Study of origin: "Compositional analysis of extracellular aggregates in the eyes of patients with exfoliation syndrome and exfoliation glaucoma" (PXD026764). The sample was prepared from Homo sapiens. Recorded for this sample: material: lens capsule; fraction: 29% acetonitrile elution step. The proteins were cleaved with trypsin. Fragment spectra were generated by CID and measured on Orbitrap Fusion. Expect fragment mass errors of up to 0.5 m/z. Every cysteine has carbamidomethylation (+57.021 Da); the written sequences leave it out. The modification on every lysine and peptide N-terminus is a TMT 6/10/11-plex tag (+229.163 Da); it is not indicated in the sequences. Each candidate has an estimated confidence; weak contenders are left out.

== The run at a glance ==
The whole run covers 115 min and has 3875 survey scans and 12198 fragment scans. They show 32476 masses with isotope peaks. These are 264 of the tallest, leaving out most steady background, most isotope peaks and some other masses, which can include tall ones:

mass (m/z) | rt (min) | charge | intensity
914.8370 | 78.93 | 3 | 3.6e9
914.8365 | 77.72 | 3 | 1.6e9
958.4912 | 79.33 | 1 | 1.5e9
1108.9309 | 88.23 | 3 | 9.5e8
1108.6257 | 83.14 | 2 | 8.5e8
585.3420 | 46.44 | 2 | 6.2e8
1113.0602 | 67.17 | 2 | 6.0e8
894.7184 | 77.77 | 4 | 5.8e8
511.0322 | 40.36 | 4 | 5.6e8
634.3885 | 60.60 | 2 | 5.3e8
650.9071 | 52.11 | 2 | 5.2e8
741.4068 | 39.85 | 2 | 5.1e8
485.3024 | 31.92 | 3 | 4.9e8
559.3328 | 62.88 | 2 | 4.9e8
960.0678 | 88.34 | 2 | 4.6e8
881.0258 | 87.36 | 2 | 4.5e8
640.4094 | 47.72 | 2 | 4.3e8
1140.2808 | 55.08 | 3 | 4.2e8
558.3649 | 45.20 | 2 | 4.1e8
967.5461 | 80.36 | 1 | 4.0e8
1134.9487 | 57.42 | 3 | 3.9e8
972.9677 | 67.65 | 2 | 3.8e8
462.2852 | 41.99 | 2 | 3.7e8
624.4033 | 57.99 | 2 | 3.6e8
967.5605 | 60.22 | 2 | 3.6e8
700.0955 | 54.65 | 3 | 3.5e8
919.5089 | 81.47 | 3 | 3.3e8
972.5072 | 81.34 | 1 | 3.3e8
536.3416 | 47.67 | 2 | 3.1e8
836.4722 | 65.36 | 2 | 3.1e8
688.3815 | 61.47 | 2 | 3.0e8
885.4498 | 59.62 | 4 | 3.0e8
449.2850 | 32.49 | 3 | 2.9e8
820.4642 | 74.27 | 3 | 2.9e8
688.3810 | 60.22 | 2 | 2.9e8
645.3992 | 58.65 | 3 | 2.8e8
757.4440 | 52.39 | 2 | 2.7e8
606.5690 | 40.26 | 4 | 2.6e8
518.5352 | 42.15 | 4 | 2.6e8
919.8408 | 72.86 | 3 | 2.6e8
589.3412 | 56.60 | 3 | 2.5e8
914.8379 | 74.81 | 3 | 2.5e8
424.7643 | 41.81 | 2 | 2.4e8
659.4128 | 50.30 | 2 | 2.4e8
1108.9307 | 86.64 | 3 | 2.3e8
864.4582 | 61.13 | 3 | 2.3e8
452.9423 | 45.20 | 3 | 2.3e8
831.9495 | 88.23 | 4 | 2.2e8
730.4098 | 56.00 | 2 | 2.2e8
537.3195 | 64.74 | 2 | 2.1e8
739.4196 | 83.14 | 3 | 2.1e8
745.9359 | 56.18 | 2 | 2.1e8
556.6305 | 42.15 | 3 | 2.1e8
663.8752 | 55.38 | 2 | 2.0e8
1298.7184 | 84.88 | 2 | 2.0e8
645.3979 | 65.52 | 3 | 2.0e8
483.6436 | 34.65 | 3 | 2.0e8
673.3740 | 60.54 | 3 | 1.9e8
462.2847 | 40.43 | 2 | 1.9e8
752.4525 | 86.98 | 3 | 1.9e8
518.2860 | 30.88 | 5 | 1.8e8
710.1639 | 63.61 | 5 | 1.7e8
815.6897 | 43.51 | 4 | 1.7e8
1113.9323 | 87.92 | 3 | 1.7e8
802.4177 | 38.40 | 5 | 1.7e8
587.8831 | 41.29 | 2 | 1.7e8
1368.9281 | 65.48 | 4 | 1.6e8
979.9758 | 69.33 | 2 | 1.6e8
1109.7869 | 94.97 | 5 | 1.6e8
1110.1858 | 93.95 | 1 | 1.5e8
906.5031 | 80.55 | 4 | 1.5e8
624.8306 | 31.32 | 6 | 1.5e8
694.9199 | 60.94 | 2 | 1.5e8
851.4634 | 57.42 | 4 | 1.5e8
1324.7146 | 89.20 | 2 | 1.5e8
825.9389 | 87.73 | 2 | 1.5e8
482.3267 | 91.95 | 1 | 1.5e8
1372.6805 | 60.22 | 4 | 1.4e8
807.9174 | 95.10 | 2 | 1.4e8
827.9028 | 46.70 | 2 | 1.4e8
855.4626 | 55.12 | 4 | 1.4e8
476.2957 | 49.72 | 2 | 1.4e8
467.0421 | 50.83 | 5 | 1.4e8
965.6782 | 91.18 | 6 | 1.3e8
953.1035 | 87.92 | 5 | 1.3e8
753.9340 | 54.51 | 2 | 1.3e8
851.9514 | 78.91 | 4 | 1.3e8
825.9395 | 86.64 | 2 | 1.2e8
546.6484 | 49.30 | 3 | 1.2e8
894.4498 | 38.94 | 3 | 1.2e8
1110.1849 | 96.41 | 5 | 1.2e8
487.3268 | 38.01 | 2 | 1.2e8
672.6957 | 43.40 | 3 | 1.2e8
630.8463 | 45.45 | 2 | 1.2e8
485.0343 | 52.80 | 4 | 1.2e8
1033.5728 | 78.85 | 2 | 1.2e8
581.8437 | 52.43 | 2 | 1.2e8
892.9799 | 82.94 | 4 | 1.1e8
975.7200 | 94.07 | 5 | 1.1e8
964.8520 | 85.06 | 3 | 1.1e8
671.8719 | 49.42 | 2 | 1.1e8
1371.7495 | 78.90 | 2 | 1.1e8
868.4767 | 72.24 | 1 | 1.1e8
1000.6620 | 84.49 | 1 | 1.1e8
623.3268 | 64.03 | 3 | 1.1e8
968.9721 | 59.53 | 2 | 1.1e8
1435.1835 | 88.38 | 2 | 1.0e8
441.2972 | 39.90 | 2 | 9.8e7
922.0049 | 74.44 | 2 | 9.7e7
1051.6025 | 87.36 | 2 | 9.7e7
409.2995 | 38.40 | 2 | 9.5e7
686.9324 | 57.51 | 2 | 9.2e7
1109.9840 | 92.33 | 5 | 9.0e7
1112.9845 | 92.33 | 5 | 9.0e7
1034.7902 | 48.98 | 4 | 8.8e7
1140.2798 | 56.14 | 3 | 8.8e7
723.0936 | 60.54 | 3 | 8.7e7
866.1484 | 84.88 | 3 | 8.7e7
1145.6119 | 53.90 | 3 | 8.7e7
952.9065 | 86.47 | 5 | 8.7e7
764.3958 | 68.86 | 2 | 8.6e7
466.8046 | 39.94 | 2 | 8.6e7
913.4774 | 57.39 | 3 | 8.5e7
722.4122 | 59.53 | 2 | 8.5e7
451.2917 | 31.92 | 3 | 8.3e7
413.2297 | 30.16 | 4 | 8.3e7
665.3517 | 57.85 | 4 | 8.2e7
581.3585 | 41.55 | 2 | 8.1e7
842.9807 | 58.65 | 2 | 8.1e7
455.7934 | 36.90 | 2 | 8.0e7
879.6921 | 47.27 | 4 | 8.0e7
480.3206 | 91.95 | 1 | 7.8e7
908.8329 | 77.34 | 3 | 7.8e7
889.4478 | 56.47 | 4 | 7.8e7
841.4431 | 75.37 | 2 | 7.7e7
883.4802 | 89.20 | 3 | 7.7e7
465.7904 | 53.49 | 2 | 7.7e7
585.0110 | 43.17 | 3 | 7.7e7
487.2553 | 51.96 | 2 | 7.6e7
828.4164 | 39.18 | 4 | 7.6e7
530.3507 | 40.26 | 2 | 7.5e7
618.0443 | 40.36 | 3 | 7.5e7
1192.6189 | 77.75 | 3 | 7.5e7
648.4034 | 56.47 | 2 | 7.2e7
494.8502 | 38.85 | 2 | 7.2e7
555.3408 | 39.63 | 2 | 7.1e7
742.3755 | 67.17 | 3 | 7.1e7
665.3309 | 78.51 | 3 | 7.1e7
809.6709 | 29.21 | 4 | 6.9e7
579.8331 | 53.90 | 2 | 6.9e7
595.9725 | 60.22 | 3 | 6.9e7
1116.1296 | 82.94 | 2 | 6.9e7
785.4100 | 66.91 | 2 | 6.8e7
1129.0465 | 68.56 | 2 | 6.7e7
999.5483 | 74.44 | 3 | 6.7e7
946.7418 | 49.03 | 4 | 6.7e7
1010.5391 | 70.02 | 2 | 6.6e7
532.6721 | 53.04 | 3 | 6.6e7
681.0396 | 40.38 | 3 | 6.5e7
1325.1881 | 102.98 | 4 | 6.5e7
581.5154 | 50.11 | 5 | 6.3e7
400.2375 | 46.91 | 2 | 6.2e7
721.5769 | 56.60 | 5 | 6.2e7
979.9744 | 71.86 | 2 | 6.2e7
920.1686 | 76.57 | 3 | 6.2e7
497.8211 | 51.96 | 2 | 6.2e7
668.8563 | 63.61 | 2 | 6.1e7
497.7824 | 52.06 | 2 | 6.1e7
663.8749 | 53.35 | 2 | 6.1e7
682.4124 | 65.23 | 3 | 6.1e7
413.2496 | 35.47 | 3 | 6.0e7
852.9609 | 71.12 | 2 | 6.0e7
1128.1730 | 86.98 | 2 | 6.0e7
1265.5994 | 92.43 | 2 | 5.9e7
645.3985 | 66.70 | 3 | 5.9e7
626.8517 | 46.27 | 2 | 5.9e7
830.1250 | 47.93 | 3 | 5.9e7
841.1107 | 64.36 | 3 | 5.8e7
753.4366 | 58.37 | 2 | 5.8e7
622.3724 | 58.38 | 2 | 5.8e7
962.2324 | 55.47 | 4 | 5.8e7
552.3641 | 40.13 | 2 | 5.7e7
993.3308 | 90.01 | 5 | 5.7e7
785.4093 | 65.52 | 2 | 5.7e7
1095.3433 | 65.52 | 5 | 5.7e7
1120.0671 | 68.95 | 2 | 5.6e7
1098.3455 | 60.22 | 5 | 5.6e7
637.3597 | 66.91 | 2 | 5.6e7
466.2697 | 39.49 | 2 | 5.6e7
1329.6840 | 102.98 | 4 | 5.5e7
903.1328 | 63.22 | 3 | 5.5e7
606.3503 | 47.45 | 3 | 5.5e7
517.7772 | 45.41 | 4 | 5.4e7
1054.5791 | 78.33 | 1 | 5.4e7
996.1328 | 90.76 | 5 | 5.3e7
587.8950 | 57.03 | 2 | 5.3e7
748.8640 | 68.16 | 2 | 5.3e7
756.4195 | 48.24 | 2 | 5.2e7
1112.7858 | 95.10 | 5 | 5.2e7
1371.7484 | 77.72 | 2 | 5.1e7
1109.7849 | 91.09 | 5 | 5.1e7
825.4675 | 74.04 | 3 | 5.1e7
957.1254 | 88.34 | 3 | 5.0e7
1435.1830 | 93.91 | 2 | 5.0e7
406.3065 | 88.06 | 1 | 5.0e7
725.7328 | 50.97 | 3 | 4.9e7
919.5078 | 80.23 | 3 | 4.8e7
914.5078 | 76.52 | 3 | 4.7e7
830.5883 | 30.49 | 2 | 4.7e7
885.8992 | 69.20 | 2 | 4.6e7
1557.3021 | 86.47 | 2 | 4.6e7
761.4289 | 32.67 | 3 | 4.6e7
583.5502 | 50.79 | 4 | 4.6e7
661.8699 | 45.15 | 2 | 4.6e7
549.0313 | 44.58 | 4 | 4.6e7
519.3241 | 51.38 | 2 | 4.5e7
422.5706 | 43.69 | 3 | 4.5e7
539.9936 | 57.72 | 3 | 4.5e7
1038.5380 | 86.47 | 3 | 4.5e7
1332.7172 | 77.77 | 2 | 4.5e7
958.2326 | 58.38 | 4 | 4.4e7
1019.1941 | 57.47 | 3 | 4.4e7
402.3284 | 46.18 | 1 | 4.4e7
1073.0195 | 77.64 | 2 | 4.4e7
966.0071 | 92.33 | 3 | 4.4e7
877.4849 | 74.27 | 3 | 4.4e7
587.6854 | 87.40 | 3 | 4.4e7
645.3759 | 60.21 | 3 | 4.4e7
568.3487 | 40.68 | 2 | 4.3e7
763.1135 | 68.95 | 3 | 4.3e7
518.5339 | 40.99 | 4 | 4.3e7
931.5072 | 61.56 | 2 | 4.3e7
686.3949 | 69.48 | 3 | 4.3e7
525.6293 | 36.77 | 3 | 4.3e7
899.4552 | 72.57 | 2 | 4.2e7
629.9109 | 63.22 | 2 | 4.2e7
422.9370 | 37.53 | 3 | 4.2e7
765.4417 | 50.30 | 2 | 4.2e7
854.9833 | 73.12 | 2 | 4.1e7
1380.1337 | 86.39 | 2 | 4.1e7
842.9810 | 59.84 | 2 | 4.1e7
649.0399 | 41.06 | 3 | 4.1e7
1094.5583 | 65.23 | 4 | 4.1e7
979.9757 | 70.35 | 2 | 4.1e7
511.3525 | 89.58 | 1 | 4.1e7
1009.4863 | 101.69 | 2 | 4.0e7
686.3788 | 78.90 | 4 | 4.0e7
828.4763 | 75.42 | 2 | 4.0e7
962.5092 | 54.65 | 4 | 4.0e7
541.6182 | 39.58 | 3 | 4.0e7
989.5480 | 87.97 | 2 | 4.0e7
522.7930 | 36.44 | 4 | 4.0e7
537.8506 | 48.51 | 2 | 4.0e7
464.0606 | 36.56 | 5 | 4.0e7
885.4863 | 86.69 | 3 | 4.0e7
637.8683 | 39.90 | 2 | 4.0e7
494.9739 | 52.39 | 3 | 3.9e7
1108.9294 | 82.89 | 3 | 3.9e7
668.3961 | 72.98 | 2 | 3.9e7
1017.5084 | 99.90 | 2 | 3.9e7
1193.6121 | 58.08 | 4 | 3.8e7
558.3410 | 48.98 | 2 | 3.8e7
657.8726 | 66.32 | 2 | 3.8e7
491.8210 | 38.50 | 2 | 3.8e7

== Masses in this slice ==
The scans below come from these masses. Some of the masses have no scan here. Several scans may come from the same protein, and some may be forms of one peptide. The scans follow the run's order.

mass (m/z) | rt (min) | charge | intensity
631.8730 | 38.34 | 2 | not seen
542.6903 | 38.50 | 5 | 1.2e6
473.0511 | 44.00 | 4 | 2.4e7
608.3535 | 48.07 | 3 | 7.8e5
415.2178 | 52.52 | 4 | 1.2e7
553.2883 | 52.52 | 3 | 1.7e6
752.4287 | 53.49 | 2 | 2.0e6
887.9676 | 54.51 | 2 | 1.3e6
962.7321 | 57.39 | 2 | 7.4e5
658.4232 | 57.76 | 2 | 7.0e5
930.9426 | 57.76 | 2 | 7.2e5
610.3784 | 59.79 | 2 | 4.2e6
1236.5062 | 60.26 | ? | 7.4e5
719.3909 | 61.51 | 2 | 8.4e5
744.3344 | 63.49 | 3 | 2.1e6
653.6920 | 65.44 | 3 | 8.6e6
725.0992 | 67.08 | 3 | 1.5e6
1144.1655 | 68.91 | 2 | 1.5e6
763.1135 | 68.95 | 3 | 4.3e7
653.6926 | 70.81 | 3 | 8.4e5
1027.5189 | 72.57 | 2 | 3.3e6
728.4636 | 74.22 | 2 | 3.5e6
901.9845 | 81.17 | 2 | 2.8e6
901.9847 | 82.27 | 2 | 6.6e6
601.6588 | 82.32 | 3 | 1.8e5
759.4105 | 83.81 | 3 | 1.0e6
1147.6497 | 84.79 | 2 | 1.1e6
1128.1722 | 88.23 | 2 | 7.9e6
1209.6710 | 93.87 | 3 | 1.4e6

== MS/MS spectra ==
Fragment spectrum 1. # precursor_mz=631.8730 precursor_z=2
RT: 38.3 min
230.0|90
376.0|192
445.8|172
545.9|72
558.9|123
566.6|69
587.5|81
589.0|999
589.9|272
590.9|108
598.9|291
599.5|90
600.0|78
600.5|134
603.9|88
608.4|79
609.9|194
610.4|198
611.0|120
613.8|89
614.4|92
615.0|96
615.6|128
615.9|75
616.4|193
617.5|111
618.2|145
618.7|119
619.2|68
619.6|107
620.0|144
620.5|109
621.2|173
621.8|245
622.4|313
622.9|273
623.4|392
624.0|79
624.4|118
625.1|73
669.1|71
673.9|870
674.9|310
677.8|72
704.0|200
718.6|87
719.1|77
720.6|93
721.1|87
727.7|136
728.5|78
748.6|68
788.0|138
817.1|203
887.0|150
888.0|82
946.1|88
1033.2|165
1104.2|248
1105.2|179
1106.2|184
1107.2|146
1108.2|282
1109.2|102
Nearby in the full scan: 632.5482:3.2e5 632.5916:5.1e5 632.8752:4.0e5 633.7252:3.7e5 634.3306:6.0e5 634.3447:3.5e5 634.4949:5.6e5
Putative peptide: SEIDNVK
Est. probability: 95%
Protein: Keratin, type II cytoskeletal 1 (KRT1, P04264) (or a close relative), a common contaminant
Annotated peaks:
376.0,y1
445.8,b2
558.9,b3
589.0,y3
589.9,y3 isotope
622.4,parent-H2O 2+
623.4,parent-NH3 2+
673.9,b4
674.9,b4 isotope
704.0,y4
788.0,b5
817.1,y5
887.0,b6
888.0,b6 isotope
946.1,y6

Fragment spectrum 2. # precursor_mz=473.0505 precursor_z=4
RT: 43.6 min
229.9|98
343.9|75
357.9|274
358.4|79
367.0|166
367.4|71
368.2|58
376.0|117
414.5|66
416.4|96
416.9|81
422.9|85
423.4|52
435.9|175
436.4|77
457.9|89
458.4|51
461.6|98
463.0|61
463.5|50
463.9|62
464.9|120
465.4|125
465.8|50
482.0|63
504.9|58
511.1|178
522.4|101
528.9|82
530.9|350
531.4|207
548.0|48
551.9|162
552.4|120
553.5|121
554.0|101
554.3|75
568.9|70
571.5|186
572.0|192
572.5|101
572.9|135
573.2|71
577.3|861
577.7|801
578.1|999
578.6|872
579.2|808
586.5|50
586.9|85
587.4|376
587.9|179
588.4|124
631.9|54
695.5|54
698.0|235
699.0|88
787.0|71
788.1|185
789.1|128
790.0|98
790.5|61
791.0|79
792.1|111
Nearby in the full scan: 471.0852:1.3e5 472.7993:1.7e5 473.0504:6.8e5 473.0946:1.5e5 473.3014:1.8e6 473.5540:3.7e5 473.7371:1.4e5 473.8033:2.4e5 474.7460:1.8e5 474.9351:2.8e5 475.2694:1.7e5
Putative peptide: LRSEIDNVKK
Est. probability: 40%
Protein: Keratin, type II cytoskeletal 1 (KRT1, P04264) (or a close relative), a common contaminant, if the peptide is right
Annotated peaks:
416.9,y3 2+
531.4,y5 2+
578.6,b8 2+
586.5,b3
587.9,y6 2+

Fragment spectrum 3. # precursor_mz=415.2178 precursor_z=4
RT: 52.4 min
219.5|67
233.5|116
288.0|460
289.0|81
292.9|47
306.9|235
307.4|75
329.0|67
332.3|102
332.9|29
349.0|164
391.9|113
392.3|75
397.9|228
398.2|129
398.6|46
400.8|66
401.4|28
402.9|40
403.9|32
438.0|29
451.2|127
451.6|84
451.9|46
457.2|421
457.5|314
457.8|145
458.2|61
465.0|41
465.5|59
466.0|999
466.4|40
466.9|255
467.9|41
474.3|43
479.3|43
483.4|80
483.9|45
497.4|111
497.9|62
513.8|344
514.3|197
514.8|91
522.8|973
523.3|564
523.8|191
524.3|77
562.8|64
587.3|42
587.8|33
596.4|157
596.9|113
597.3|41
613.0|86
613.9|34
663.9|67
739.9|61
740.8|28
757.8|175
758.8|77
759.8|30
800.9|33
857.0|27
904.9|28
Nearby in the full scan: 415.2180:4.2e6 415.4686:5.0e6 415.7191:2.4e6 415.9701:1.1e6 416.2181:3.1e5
Putative peptide: VHFPFHTCDLR
Est. probability: 98%
Protein: C-type lectin domain family 18 member A (CLEC18A, A5D8T8) (or a close relative)
Annotated peaks:
233.5,b2 2+
288.0,y2
306.9,b3 2+
329.0,b1
332.3,y5 2+ or b6 3+
349.0,y8 3+
398.2,y9 3+
402.9,y3
457.5,b9 3+
466.0,b2
497.4,b6 2+
522.8,y8 2+
596.4,y9 2+
613.0,b3
613.9,b3 isotope

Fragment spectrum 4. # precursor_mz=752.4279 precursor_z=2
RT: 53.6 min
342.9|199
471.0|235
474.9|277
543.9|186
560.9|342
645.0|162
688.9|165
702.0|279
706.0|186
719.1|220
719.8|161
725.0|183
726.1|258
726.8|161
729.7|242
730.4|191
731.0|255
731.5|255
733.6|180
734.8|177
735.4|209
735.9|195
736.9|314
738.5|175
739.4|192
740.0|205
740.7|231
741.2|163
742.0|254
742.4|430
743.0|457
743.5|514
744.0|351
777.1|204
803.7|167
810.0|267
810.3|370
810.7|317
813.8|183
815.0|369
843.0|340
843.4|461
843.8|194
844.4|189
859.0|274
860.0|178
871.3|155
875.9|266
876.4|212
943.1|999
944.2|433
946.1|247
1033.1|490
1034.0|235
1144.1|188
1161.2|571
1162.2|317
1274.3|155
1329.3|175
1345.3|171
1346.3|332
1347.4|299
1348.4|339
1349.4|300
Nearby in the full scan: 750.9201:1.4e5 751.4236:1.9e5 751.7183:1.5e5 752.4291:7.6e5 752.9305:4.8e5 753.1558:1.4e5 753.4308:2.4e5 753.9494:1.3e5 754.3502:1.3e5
Putative peptide: LQSSGIQPAAFR
Est. probability: 95%
Protein: Opticin (OPTC, Q9UBM4)
Annotated peaks:
342.9,b1
471.0,b2
543.9,y5-NH3
560.9,y5
645.0,b4
688.9,y6
702.0,b5
743.5,parent-H2O 2+
815.0,b6
859.0,y8
860.0,y8 isotope
943.1,b7
944.2,b7 isotope
946.1,y9
1033.1,y10
1034.0,y10 isotope
1144.1,y11-NH3
1161.2,y11
1162.2,y11 isotope
1329.3,b11

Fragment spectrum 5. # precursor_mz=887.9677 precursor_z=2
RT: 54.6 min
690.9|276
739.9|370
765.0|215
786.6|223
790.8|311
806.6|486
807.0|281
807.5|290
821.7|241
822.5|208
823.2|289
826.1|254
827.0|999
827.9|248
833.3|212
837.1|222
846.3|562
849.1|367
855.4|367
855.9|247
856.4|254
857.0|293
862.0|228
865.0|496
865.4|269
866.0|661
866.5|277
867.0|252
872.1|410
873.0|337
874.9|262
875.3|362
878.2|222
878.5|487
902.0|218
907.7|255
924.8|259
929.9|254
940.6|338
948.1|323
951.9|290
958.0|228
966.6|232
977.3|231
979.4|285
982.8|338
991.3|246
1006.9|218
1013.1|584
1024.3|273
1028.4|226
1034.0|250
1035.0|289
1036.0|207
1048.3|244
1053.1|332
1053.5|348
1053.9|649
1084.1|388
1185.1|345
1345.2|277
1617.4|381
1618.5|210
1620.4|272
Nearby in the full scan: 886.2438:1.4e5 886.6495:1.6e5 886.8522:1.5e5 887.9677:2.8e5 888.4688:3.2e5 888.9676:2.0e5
Putative peptide: SLCTASVSGCFK
Est. probability: 95%
Protein: C-type lectin domain family 18 member A (CLEC18A, A5D8T8) (or a close relative)
Annotated peaks:
690.9,b4
739.9,y4
827.0,y5
827.9,y5 isotope
849.1,b6
878.5,parent-H2O 2+
948.1,b7
1013.1,y7
1035.0,b8
1036.0,b8 isotope
1084.1,y8
1185.1,y9
1345.2,y10

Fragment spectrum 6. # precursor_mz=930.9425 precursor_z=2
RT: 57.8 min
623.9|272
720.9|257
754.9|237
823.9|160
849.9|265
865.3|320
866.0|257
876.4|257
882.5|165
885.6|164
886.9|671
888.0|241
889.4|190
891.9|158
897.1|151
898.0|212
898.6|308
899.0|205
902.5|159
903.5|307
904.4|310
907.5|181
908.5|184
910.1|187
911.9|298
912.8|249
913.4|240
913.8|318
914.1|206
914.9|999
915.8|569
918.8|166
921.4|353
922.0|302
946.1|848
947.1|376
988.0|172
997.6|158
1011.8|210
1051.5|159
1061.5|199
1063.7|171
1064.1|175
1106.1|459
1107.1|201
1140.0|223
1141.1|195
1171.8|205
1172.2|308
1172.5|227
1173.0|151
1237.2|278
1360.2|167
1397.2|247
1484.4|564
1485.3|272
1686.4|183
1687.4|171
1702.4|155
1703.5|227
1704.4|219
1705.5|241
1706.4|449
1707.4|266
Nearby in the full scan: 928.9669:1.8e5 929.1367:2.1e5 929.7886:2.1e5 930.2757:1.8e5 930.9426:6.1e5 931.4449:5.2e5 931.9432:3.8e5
Putative peptide: FSCMCPQGYQVVR
Est. probability: 99%
Protein: EGF-containing fibulin-like extracellular matrix protein 1 (EFEMP1, Q12805)
Annotated peaks:
623.9,b3
720.9,y6
754.9,b4
897.1,b5-H2O
914.9,b5
915.8,b5 isotope
922.0,parent-H2O 2+
946.1,y8
947.1,y8 isotope
1106.1,y9
1107.1,y9 isotope
1140.0,b7
1141.1,b7 isotope
1237.2,y10
1360.2,b9
1397.2,y11
1484.4,y12
1485.3,y12 isotope
1686.4,b12
1687.4,b12 isotope

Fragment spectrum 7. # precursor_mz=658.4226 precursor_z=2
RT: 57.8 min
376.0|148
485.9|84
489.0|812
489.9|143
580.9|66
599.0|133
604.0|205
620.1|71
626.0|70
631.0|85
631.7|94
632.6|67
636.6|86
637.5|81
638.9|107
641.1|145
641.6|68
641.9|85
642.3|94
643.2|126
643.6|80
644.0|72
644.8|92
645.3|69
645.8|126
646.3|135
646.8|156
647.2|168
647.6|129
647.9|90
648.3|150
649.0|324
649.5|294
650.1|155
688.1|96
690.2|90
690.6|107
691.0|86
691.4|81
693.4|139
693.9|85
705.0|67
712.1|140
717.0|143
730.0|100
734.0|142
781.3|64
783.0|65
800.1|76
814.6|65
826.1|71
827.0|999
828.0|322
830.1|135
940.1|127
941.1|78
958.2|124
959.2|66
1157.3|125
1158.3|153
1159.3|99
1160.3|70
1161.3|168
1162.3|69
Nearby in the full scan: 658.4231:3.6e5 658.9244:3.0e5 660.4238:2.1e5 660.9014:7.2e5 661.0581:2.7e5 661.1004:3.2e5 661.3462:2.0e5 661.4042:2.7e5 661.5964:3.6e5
Putative peptide: QQLLDIK
Est. probability: 95%
Protein: Keratin, type I cytoskeletal 10 (KRT10, P13645) (or a close relative), a common contaminant
Annotated peaks:
376.0,y1
485.9,b2
489.0,y2
489.9,y2 isotope
580.9,b3-H2O
599.0,b3
604.0,y3
649.0,parent-H2O 2+
712.1,b4
717.0,y4
827.0,b5
828.0,b5 isotope
830.1,y5
940.1,b6
941.1,b6 isotope
958.2,y6
959.2,y6 isotope

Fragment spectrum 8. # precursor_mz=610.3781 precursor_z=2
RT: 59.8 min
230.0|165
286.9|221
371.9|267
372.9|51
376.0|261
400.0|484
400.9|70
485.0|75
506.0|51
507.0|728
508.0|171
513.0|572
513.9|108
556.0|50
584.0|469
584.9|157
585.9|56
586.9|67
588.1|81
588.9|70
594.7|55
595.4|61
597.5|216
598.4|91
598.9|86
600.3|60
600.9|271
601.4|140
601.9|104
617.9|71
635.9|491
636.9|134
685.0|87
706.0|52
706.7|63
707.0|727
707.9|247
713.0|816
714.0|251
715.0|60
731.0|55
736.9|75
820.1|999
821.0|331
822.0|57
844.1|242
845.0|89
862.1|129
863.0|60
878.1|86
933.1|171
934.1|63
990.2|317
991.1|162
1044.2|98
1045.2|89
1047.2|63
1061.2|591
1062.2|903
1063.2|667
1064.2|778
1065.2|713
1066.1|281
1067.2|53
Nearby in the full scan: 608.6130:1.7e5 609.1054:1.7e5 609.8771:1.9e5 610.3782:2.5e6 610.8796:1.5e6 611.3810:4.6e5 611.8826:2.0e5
Putative peptide: GILAEMK
Est. probability: 98%
Protein: Carbohydrate sulfotransferase 14 (CHST14, Q8NCH0) (or a close relative)
Annotated peaks:
286.9,b1
371.9,a2
376.0,y1
400.0,b2
400.9,b2 isotope
485.0,a3
507.0,y2
508.0,y2 isotope
513.0,b3
513.9,b3 isotope
556.0,a4
584.0,b4
584.9,b4 isotope
600.9,parent-H2O 2+
617.9,y3-H2O
635.9,y3
636.9,y3 isotope
707.0,y4
707.9,y4 isotope
713.0,b5
714.0,b5 isotope
820.1,y5
821.0,y5 isotope
844.1,b6
845.0,b6 isotope
933.1,y6
934.1,y6 isotope

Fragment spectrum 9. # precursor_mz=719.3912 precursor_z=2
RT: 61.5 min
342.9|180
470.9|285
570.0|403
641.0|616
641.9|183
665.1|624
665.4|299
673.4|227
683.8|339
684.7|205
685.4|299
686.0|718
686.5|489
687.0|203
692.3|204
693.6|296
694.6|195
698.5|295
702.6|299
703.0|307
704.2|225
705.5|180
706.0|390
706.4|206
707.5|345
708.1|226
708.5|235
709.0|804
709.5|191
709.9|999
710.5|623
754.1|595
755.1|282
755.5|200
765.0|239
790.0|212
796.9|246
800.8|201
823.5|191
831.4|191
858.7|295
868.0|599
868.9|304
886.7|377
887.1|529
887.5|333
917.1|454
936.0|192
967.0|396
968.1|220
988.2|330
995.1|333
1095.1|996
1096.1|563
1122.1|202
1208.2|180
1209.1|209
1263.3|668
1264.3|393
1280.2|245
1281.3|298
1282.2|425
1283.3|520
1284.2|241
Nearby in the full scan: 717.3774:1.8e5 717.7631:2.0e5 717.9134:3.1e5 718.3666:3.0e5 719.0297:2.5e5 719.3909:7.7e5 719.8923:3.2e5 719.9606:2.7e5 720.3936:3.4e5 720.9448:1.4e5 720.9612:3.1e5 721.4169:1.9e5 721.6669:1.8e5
Putative peptide: LGAVALYACDR
Est. probability: 99%
Protein: Sushi, nidogen and EGF-like domain-containing protein 1 (SNED1, Q8TER0)
Annotated peaks:
342.9,b1
470.9,b3
570.0,b4
641.0,b5
641.9,b5 isotope
683.8,y5
709.9,parent-H2O 2+
754.1,b6
755.1,b6 isotope
796.9,y6
868.0,y7
868.9,y7 isotope
917.1,b7
967.0,y8
968.1,y8 isotope
988.2,b8
1095.1,y10
1096.1,y10 isotope
1263.3,b10
1264.3,b10 isotope

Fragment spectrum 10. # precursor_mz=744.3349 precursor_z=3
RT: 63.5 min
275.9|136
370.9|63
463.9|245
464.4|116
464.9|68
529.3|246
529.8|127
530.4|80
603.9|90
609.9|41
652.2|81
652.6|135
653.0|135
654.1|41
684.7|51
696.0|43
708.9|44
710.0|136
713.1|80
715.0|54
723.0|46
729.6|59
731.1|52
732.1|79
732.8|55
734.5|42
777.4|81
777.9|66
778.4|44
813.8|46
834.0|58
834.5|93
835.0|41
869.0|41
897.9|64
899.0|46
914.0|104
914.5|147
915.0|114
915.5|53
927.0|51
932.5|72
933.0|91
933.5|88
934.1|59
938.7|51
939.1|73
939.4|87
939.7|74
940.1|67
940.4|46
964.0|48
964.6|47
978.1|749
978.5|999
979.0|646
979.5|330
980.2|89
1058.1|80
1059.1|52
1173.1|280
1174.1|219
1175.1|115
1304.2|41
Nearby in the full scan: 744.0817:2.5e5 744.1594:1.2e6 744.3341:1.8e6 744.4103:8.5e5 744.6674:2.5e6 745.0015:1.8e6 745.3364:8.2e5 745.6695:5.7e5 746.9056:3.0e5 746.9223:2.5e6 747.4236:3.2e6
Putative peptide: MNEHWMPVYHLCQPC
Est. probability: 98%
Protein: Carbohydrate sulfotransferase 14 (CHST14, Q8NCH0)
Annotated peaks:
275.9,y2
370.9,b4 2+
463.9,b5 2+
603.9,b3
653.0,y10 2+
708.9,b9 2+
723.0,b4-H2O
777.4,b10 2+
834.5,b11 2+
914.5,b12 2+
978.5,b13 2+
1058.1,b6
1059.1,b6 isotope
1173.1,y9
1174.1,y9 isotope
1304.2,y10

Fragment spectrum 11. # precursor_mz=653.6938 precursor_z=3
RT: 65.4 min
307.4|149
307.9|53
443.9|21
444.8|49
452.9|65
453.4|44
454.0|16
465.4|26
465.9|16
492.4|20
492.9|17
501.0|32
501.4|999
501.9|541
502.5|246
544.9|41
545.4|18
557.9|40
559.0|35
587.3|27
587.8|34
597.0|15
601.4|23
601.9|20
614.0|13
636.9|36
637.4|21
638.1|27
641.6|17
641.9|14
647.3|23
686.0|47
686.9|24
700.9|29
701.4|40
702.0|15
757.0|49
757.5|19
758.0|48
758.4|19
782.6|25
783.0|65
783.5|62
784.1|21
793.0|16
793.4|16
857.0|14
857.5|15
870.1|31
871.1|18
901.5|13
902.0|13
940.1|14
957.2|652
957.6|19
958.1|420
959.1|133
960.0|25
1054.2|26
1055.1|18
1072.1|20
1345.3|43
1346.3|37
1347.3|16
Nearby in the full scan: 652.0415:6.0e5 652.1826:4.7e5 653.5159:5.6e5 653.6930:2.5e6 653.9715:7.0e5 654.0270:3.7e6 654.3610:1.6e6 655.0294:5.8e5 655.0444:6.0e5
Putative peptide: RLDWSDSLAQLAQAR
Est. probability: 99%
Protein: C-type lectin domain family 18 member A (CLEC18A, A5D8T8) (or a close relative)
Annotated peaks:
307.4,b3 2+
443.9,b5 2+
444.8,y4
501.4,b6 2+
544.9,b7 2+
557.9,y5
601.4,b8 2+
636.9,b9 2+
686.0,y6
686.9,y6 isotope
700.9,b10 2+
757.0,y7
783.0,b4-NH3
957.2,y9
1345.3,y12
1346.3,y12 isotope

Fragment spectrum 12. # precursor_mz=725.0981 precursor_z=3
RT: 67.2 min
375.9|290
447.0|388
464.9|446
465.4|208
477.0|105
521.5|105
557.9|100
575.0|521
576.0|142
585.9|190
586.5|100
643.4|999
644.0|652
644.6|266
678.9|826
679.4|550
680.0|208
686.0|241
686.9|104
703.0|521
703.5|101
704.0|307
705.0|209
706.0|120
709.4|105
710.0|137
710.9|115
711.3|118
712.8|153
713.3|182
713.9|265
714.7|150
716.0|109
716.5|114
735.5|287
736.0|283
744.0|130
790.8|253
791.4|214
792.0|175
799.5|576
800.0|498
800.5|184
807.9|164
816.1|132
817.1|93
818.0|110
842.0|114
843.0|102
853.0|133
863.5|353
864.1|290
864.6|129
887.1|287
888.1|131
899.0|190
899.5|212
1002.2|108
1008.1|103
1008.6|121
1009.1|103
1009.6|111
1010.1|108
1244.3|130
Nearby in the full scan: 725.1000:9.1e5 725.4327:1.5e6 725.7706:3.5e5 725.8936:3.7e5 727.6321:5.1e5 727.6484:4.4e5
Putative peptide: KLNDLEDALQQAK
Est. probability: 99%
Protein: Keratin, type II cytoskeletal 1 (KRT1, P04264) (or a close relative), a common contaminant
Annotated peaks:
375.9,y1
447.0,y2
464.9,b4 2+
521.5,b5 2+
575.0,y3
576.0,y3 isotope
585.9,b6 2+
643.4,b7 2+
678.9,b8 2+
703.0,y4
735.5,b9 2+
790.8,b10-H2O 2+
799.5,b10 2+
816.1,y5
863.5,b11 2+
887.1,y6
888.1,y6 isotope
899.5,b12 2+
1002.2,y7
1244.3,y9

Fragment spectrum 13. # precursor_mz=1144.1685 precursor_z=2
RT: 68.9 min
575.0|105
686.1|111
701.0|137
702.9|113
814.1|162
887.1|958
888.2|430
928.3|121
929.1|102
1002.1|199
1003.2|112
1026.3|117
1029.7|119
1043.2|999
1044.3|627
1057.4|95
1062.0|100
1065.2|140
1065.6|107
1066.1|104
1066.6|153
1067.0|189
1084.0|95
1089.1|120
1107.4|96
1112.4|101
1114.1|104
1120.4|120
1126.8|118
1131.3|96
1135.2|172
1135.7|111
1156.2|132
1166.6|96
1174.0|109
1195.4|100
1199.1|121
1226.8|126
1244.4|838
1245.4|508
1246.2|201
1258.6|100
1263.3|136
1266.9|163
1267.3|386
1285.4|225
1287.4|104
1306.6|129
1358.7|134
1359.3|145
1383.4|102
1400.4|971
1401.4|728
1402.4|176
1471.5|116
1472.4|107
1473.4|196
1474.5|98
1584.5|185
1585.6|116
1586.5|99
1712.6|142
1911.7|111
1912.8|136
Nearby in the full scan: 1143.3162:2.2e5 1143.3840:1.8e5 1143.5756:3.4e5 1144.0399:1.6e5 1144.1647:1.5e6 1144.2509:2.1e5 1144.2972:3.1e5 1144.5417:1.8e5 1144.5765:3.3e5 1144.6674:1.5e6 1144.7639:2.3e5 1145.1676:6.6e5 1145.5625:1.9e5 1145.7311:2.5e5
Against scan 12, this peptide measures about 114.05 Da heavier. Recurring here: scan 12's y3, y4, y6, y7 and y9.
Putative peptide: NKLNDLEDALQQAK
Est. probability: 99%
Protein: Keratin, type II cytoskeletal 1 (KRT1, P04264) (or a close relative), a common contaminant
Annotated peaks:
575.0,y3
686.1,y4-NH3
702.9,y4
814.1,b3
887.1,y6
888.2,y6 isotope
928.3,b4
1002.1,y7
1003.2,y7 isotope
1026.3,b5-NH3
1043.2,b5
1044.3,b5 isotope
1131.3,y8
1156.2,b6
1244.4,y9
1245.4,y9 isotope
1267.3,b7-H2O
1285.4,b7
1359.3,y10
1383.4,b8-NH3
1400.4,b8
1401.4,b8 isotope
1471.5,b9
1472.4,b9 isotope
1473.4,y11
1474.5,y11 isotope
1584.5,b10
1585.6,b10 isotope
1586.5,y12
1712.6,b11
1911.7,b13
1912.8,b13 isotope

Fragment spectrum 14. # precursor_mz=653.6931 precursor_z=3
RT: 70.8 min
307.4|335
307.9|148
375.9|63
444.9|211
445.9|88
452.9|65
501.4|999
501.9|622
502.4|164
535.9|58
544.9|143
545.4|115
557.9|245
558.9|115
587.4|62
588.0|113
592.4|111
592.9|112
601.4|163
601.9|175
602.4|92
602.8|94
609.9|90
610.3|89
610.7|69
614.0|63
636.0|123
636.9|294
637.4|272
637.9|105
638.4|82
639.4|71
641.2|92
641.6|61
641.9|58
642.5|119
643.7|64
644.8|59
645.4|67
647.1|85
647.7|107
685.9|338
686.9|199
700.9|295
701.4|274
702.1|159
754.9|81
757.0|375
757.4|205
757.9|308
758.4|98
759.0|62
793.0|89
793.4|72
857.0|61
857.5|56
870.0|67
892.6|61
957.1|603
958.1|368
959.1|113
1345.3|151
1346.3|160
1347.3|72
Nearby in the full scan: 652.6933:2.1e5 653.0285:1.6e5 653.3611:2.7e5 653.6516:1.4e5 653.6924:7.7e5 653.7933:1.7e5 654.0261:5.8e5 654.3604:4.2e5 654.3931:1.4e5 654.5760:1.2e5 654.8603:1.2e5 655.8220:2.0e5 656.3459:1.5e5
Same precursor as scan 11, but 5 min later. The peaks in common include scan 11's b9 2+, b10 2+, y4, y5, y6, y7, y9 and y12.
Putative peptide: RLDWSDSLAQLAQAR
Est. probability: 99%
Protein: C-type lectin domain family 18 member A (CLEC18A, A5D8T8) (or a close relative)
Annotated peaks:
307.4,b3 2+
444.9,y4
445.9,y4 isotope
501.4,b6 2+
535.9,b7-H2O 2+
544.9,b7 2+
557.9,y5
558.9,y5 isotope
601.9,b8 2+
614.0,b3
636.9,b9 2+
647.7,parent-H2O 3+
685.9,y6
686.9,y6 isotope
700.9,b10 2+
757.0,y7
757.4,b11 2+
793.0,b12 2+
857.0,b13 2+
892.6,b14 2+
957.1,y9
958.1,y9 isotope
1345.3,y12
1346.3,y12 isotope

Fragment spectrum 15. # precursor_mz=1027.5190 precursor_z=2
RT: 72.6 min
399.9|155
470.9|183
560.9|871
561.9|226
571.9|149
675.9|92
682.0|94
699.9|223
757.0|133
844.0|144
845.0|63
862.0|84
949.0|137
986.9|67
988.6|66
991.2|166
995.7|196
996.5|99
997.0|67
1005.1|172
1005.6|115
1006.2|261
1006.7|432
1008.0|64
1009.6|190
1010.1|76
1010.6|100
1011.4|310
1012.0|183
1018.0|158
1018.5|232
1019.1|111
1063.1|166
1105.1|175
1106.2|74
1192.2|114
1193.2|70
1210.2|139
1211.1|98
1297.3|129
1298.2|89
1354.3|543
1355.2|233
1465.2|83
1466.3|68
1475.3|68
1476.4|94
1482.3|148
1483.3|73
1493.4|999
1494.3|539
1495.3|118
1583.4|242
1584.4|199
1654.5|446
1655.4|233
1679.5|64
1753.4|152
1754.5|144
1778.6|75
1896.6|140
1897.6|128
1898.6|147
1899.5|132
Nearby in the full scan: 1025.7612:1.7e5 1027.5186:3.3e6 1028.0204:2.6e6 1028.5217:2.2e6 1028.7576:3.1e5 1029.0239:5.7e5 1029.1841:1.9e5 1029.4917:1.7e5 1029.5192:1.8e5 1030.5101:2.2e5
Putative peptide: AVATQGSFNSWDWVTR
Est. probability: 99%
Protein: Contactin-associated protein 1 (CNTNAP1, P78357)
Annotated peaks:
399.9,b2
470.9,b3
560.9,y4
561.9,y4 isotope
571.9,b4
682.0,b5-H2O
699.9,b5
757.0,b6
844.0,b7 or y6-H2O
862.0,y6
949.0,y7
991.2,b8
1018.0,parent-H2O 2+
1063.1,y8
1105.1,b9
1106.2,b9 isotope
1192.2,b10 or y9-H2O
1210.2,y9
1211.1,y9 isotope
1297.3,y10
1298.2,y10 isotope
1354.3,y11
1355.2,y11 isotope
1475.3,b12-H2O
1476.4,b12-NH3
1482.3,y12
1483.3,y12 isotope
1493.4,b12
1494.3,b12 isotope
1583.4,y13
1584.4,y13 isotope
1654.5,y14
1655.4,y14 isotope
1679.5,b13
1753.4,y15
1754.5,y15 isotope
1778.6,b14

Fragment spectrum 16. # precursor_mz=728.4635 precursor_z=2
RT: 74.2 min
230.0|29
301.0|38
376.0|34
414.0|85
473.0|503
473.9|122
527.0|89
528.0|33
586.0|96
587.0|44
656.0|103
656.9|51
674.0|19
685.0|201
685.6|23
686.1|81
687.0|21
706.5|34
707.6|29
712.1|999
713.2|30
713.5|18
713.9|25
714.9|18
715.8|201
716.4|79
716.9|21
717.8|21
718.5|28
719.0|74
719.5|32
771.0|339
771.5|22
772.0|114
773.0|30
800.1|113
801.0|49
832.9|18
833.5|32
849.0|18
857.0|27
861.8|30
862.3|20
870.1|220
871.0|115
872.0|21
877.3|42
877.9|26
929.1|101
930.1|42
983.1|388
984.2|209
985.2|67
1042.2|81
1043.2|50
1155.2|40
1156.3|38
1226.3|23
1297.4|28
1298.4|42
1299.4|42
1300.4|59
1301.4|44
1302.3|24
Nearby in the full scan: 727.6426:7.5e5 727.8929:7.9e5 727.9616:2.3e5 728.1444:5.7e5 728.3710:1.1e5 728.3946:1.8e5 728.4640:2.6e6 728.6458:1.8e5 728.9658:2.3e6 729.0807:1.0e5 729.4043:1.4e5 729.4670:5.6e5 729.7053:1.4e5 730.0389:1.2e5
Putative peptide: ALLQ[Deamidated]DVLPK
Est. probability: 98%
Protein: Carbohydrate sulfotransferase 14 (CHST14, Q8NCH0)
Annotated peaks:
376.0,y1
414.0,b2
473.0,y2
473.9,y2 isotope
527.0,b3
528.0,b3 isotope
586.0,y3
587.0,y3 isotope
656.0,b4
656.9,b4 isotope
685.0,y4
719.0,parent-H2O 2+
771.0,b5
800.1,y5
801.0,y5 isotope
870.1,b6
871.0,b6 isotope
929.1,y6
930.1,y6 isotope
983.1,b7
984.2,b7 isotope
1042.2,y7
1043.2,y7 isotope
1155.2,y8

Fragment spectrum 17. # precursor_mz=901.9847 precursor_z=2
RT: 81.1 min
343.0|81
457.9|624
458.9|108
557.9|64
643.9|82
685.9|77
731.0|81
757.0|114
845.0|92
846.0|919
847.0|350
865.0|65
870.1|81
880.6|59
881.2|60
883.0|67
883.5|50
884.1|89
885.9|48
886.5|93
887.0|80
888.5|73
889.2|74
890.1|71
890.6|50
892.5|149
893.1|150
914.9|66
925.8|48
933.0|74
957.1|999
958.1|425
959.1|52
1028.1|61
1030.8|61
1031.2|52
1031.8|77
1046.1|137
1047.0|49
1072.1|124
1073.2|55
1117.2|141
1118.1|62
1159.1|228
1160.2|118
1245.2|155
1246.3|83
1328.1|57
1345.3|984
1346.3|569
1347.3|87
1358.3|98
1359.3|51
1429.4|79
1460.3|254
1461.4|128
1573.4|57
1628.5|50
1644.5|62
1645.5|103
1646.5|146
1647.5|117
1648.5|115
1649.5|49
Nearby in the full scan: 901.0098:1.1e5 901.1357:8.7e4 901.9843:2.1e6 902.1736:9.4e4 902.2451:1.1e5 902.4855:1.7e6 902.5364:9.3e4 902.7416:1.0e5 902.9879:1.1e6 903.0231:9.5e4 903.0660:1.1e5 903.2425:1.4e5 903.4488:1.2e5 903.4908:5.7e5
Relative to scan 14, this peptide measures about 156.10 Da lighter. Shared peaks include scan 14's y5, y6, y7, y9 and y12. Moved by the same mass: scan 14's b3 to 457.9 (b2 here).
Putative peptide: LDWSDSLAQLAQAR
Est. probability: 99%
Protein: C-type lectin domain family 18 member A (CLEC18A, A5D8T8) (or a close relative)
Annotated peaks:
343.0,b1
457.9,b2
458.9,b2 isotope
557.9,y5
643.9,b3
685.9,y6
731.0,b4
757.0,y7
846.0,b5
847.0,b5 isotope
870.1,y8
892.5,parent-H2O 2+
933.0,b6
957.1,y9
958.1,y9 isotope
1028.1,b7-H2O
1046.1,b7
1047.0,b7 isotope
1072.1,y10
1073.2,y10 isotope
1117.2,b8
1118.1,b8 isotope
1159.1,y11
1160.2,y11 isotope
1245.2,b9
1246.3,b9 isotope
1345.3,y12
1346.3,y12 isotope
1358.3,b10
1359.3,b10 isotope
1429.4,b11
1460.3,y13
1461.4,y13 isotope
1628.5,b13

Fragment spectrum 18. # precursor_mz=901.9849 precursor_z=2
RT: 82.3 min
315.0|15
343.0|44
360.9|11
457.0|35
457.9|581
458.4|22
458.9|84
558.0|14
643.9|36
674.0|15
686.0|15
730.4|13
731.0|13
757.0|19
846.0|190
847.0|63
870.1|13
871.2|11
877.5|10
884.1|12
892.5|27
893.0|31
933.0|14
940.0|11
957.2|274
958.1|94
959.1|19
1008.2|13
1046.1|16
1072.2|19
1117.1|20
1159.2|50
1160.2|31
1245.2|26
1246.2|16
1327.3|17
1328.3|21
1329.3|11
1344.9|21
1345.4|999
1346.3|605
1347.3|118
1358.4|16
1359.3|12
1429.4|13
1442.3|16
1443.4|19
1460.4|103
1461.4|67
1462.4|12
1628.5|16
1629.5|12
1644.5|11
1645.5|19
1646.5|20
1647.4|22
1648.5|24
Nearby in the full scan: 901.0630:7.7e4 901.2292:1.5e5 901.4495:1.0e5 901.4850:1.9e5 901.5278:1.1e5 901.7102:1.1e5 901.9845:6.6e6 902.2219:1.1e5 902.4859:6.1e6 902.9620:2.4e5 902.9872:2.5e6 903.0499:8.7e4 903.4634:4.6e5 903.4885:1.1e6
Same precursor as scan 17. Recurring here: scan 17's b3, b5, b8, b9, y9, y11, y12 and y13.
Putative peptide: LDWSDSLAQLAQAR
Est. probability: 99%
Protein: C-type lectin domain family 18 member A (CLEC18A, A5D8T8) (or a close relative)
Annotated peaks:
343.0,b1
457.9,b2
643.9,b3
846.0,b5
847.0,b5 isotope
892.5,parent-H2O 2+
957.2,y9
958.1,y9 isotope
1117.1,b8
1159.2,y11
1160.2,y11 isotope
1245.2,b9
1246.2,b9 isotope
1328.3,y12-NH3
1329.3,y12-NH3 isotope
1345.4,y12
1346.3,y12 isotope
1460.4,y13
1461.4,y13 isotope

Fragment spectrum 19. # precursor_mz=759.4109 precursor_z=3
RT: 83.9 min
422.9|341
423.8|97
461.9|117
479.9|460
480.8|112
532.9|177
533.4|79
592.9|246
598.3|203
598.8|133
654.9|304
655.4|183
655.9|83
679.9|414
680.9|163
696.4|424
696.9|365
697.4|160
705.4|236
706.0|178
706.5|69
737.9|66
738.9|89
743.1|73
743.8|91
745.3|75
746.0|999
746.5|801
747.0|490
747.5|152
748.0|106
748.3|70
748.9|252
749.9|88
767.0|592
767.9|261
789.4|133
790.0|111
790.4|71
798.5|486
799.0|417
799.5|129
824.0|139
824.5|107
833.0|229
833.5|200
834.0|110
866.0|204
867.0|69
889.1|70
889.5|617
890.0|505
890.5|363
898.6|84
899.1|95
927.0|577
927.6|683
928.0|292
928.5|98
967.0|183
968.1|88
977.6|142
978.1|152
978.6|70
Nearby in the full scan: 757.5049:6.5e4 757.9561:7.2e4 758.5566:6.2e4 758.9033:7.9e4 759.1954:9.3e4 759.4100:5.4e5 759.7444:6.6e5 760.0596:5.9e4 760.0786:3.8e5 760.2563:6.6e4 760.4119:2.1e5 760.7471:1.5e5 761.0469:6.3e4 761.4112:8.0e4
Putative peptide: EHIVDLEMLTVSSIGTFR
Est. probability: 99%
Protein: EGF-containing fibulin-like extracellular matrix protein 1 (EFEMP1, Q12805)
Annotated peaks:
422.9,y3
423.8,y3 isotope
461.9,y4-H2O
479.9,y4
480.8,y4 isotope
532.9,b7 2+
592.9,y5
654.9,b9 2+
679.9,y6
680.9,y6 isotope
705.4,b10 2+
767.0,y7
767.9,y7 isotope
798.5,b12 2+
866.0,y8
867.0,y8 isotope
898.6,b14 2+
927.6,b15 2+
967.0,y9
968.1,y9 isotope
977.6,b16 2+

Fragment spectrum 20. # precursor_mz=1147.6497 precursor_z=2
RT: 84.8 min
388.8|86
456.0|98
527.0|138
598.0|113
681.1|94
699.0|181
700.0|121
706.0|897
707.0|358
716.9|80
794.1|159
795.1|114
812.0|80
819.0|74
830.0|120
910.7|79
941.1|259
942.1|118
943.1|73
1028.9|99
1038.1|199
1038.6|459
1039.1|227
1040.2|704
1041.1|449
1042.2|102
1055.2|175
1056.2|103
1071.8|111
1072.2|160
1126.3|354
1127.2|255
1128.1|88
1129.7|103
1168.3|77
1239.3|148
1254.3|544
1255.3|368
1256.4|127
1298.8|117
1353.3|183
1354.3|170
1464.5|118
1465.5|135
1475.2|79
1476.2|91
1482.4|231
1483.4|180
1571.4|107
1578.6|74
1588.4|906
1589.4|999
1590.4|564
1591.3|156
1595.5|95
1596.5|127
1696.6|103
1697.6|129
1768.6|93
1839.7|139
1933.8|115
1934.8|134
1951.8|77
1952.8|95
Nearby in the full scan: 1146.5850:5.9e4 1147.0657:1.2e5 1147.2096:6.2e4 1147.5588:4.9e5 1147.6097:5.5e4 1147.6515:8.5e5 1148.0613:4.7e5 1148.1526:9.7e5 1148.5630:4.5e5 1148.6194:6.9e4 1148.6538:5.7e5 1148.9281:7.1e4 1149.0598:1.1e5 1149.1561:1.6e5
Putative peptide: IIAATIENAQPILQ[Deamidated]IDNAR
Est. probability: 70%
Lower-ranked matches: IIAATIENAQPILQIDN[Deamidated]AR [10%]
Too few site-determining ions to place the modification firmly.
Protein: Keratin, type I cytoskeletal 16 (KRT16, P08779) (or a close relative), a common contaminant, if the peptide is right
Annotated peaks, assuming the first:
456.0,b2
527.0,b3
598.0,b4
681.1,b5-H2O
699.0,b5 or y6-H2O
716.9,y6
794.1,b6-H2O
830.0,y7
910.7,y17-H2O 2+
941.1,b7
942.1,b7 isotope
943.1,y8
1038.1,b8-NH3
1040.2,y9
1041.1,y9 isotope
1055.2,b8
1056.2,b8 isotope
1126.3,b9
1127.2,b9 isotope
1168.3,y10
1239.3,y11
1254.3,b10
1255.3,b10 isotope
1353.3,y12
1354.3,y12 isotope
1464.5,b12
1482.4,y13
1483.4,y13 isotope
1578.6,y14-NH3
1595.5,y14
1696.6,y15
1697.6,y15 isotope
1951.8,y18
1952.8,y18 isotope

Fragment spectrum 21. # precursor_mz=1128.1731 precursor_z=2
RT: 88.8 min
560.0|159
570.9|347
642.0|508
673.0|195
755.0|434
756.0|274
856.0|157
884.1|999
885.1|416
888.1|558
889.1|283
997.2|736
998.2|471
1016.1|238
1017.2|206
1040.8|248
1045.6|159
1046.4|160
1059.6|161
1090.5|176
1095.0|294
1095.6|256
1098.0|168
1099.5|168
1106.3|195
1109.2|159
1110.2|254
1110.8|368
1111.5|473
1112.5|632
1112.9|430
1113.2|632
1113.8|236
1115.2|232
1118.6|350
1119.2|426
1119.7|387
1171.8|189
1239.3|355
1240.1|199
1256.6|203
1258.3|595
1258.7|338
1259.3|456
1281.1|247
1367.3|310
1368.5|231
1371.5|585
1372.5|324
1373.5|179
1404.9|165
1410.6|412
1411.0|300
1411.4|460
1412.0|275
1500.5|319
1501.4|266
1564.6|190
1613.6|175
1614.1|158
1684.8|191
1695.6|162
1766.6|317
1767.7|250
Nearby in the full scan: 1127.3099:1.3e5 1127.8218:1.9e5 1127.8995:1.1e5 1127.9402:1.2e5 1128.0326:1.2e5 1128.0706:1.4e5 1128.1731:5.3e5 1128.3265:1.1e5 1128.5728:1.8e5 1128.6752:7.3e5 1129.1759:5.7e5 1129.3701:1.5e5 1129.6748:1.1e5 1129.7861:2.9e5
Putative peptide: NVQALEIELQSQLALK
Est. probability: 99%
Protein: Keratin, type I cytoskeletal 10 (KRT10, P13645) (or a close relative), a common contaminant
Annotated peaks:
560.0,y3
570.9,b3
642.0,b4
673.0,y4
755.0,b5
756.0,b5 isotope
884.1,b6
885.1,b6 isotope
888.1,y6
889.1,y6 isotope
997.2,b7
998.2,b7 isotope
1016.1,y7
1109.2,b8-NH3
1239.3,b9
1240.1,b9 isotope
1258.3,y9
1367.3,b10
1368.5,b10 isotope
1371.5,y10
1372.5,y10 isotope
1500.5,y11
1501.4,y11 isotope
1564.6,b12-H2O
1613.6,y12
1695.6,b13
1766.6,b14
1767.7,b14 isotope

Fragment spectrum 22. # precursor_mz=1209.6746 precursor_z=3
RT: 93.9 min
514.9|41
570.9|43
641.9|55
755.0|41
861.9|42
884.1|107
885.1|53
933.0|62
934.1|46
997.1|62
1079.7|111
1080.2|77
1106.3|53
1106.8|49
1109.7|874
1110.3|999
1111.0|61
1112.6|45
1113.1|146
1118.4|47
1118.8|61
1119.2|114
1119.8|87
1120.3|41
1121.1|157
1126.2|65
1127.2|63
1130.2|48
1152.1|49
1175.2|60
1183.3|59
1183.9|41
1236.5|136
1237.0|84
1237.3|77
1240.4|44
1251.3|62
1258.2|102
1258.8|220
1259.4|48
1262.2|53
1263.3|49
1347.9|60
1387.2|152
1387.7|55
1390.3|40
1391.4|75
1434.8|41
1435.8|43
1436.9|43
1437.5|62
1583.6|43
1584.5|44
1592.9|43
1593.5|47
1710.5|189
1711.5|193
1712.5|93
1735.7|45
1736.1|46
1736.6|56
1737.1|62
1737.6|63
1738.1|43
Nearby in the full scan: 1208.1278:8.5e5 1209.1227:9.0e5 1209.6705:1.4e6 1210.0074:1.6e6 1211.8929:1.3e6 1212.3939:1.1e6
Against scan 21, the neutral mass is about 1371.67 Da heavier. Shared peaks include that scan's b3, b4, b5, b6 and b7.
Putative peptide: NVQALEIELQSQLALKQSLEASLAETEGR
Est. probability: 99%
Protein: Keratin, type I cytoskeletal 10 (KRT10, P13645) (or a close relative), a common contaminant
Annotated peaks:
570.9,b3
641.9,b4
755.0,b5
884.1,b6
885.1,b6 isotope
933.0,y9
934.1,y9 isotope
997.1,b7
1109.7,b16-H2O 2+
1119.2,b16 2+
1126.2,b8
1130.2,y19 2+
1175.2,y11
1262.2,y12
1263.3,y12 isotope
1390.3,y13
1437.5,b11-NH3

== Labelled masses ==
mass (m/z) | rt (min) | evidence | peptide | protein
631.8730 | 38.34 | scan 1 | SEIDNVK | KRT1 (or a close relative), a contaminant
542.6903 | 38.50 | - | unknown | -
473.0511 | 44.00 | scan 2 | LRSEIDNVKK (only a guess) | KRT1 (or a close relative), a contaminant, if the peptide is right
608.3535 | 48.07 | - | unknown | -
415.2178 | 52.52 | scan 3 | VHFPFHTCDLR | CLEC18A (or a close relative)
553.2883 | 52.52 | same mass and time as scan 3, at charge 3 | VHFPFHTCDLR | CLEC18A (or a close relative)
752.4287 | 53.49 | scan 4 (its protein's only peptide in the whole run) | LQSSGIQPAAFR | OPTC (rests on one peptide)
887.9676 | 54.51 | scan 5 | SLCTASVSGCFK | CLEC18A (or a close relative)
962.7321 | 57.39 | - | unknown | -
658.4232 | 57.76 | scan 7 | QQLLDIK | KRT10 (or a close relative), a contaminant
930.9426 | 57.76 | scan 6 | FSCMCPQGYQVVR | EFEMP1
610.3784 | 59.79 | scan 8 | GILAEMK | CHST14 (or a close relative)
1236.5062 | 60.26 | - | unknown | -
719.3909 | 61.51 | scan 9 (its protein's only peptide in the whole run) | LGAVALYACDR | SNED1 (rests on one peptide)
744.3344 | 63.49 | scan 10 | MNEHWMPVYHLCQPC | CHST14
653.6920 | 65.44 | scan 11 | RLDWSDSLAQLAQAR | CLEC18A (or a close relative)
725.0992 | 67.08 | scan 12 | KLNDLEDALQQAK | KRT1 (or a close relative), a contaminant
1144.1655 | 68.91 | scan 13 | NKLNDLEDALQQAK | KRT1 (or a close relative), a contaminant
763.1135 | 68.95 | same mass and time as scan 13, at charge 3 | NKLNDLEDALQQAK | KRT1 (or a close relative), a contaminant
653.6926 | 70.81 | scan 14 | RLDWSDSLAQLAQAR | CLEC18A (or a close relative)
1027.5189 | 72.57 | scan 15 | AVATQGSFNSWDWVTR | CNTNAP1
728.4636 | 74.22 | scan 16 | ALLQ[Deamidated]DVLPK | CHST14
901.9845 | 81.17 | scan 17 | LDWSDSLAQLAQAR | CLEC18A (or a close relative)
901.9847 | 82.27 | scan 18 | LDWSDSLAQLAQAR | CLEC18A (or a close relative)
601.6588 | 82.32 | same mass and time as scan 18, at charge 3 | LDWSDSLAQLAQAR | CLEC18A (or a close relative)
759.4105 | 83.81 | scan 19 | EHIVDLEMLTVSSIGTFR | EFEMP1
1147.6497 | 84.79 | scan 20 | IIAATIENAQPILQ[Deamidated]IDNAR (uncertain) | KRT16 (or a close relative), a contaminant, if the peptide is right
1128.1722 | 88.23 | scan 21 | NVQALEIELQSQLALK | KRT10 (or a close relative), a contaminant
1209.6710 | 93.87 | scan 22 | NVQALEIELQSQLALKQSLEASLAETEGR | KRT10 (or a close relative), a contaminant

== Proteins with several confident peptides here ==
- Scans 1, 12 and 13: 3 peptides of Keratin, type II cytoskeletal 1 (KRT1, P04264), a common contaminant. These scans cover residues 410-416 and 442-455 of its 644 residues. Scan 2 may belong here too.
- Scans 3, 5, 11, 14, 17 and 18: 4 peptides of C-type lectin domain family 18 member A (CLEC18A, A5D8T8). These scans cover residues 71-85, 205-216 and 295-305 of its 446 residues. Each could also come from a close relative.
- Scans 6 and 19: 2 peptides of EGF-containing fibulin-like extracellular matrix protein 1 (EFEMP1, Q12805). These scans cover residues 316-328 and 460-477 of its 493 residues.
- Scans 7, 21 and 22: 3 peptides of Keratin, type I cytoskeletal 10 (KRT10, P13645), a common contaminant. These scans cover residues 371-399 and 433-439 of its 584 residues.
- Scans 8, 10 and 16: 3 peptides of Carbohydrate sulfotransferase 14 (CHST14, Q8NCH0). These scans cover residues 63-69, 275-289 and 346-354 of its 376 residues. 1 of the peptides could also come from a close relative.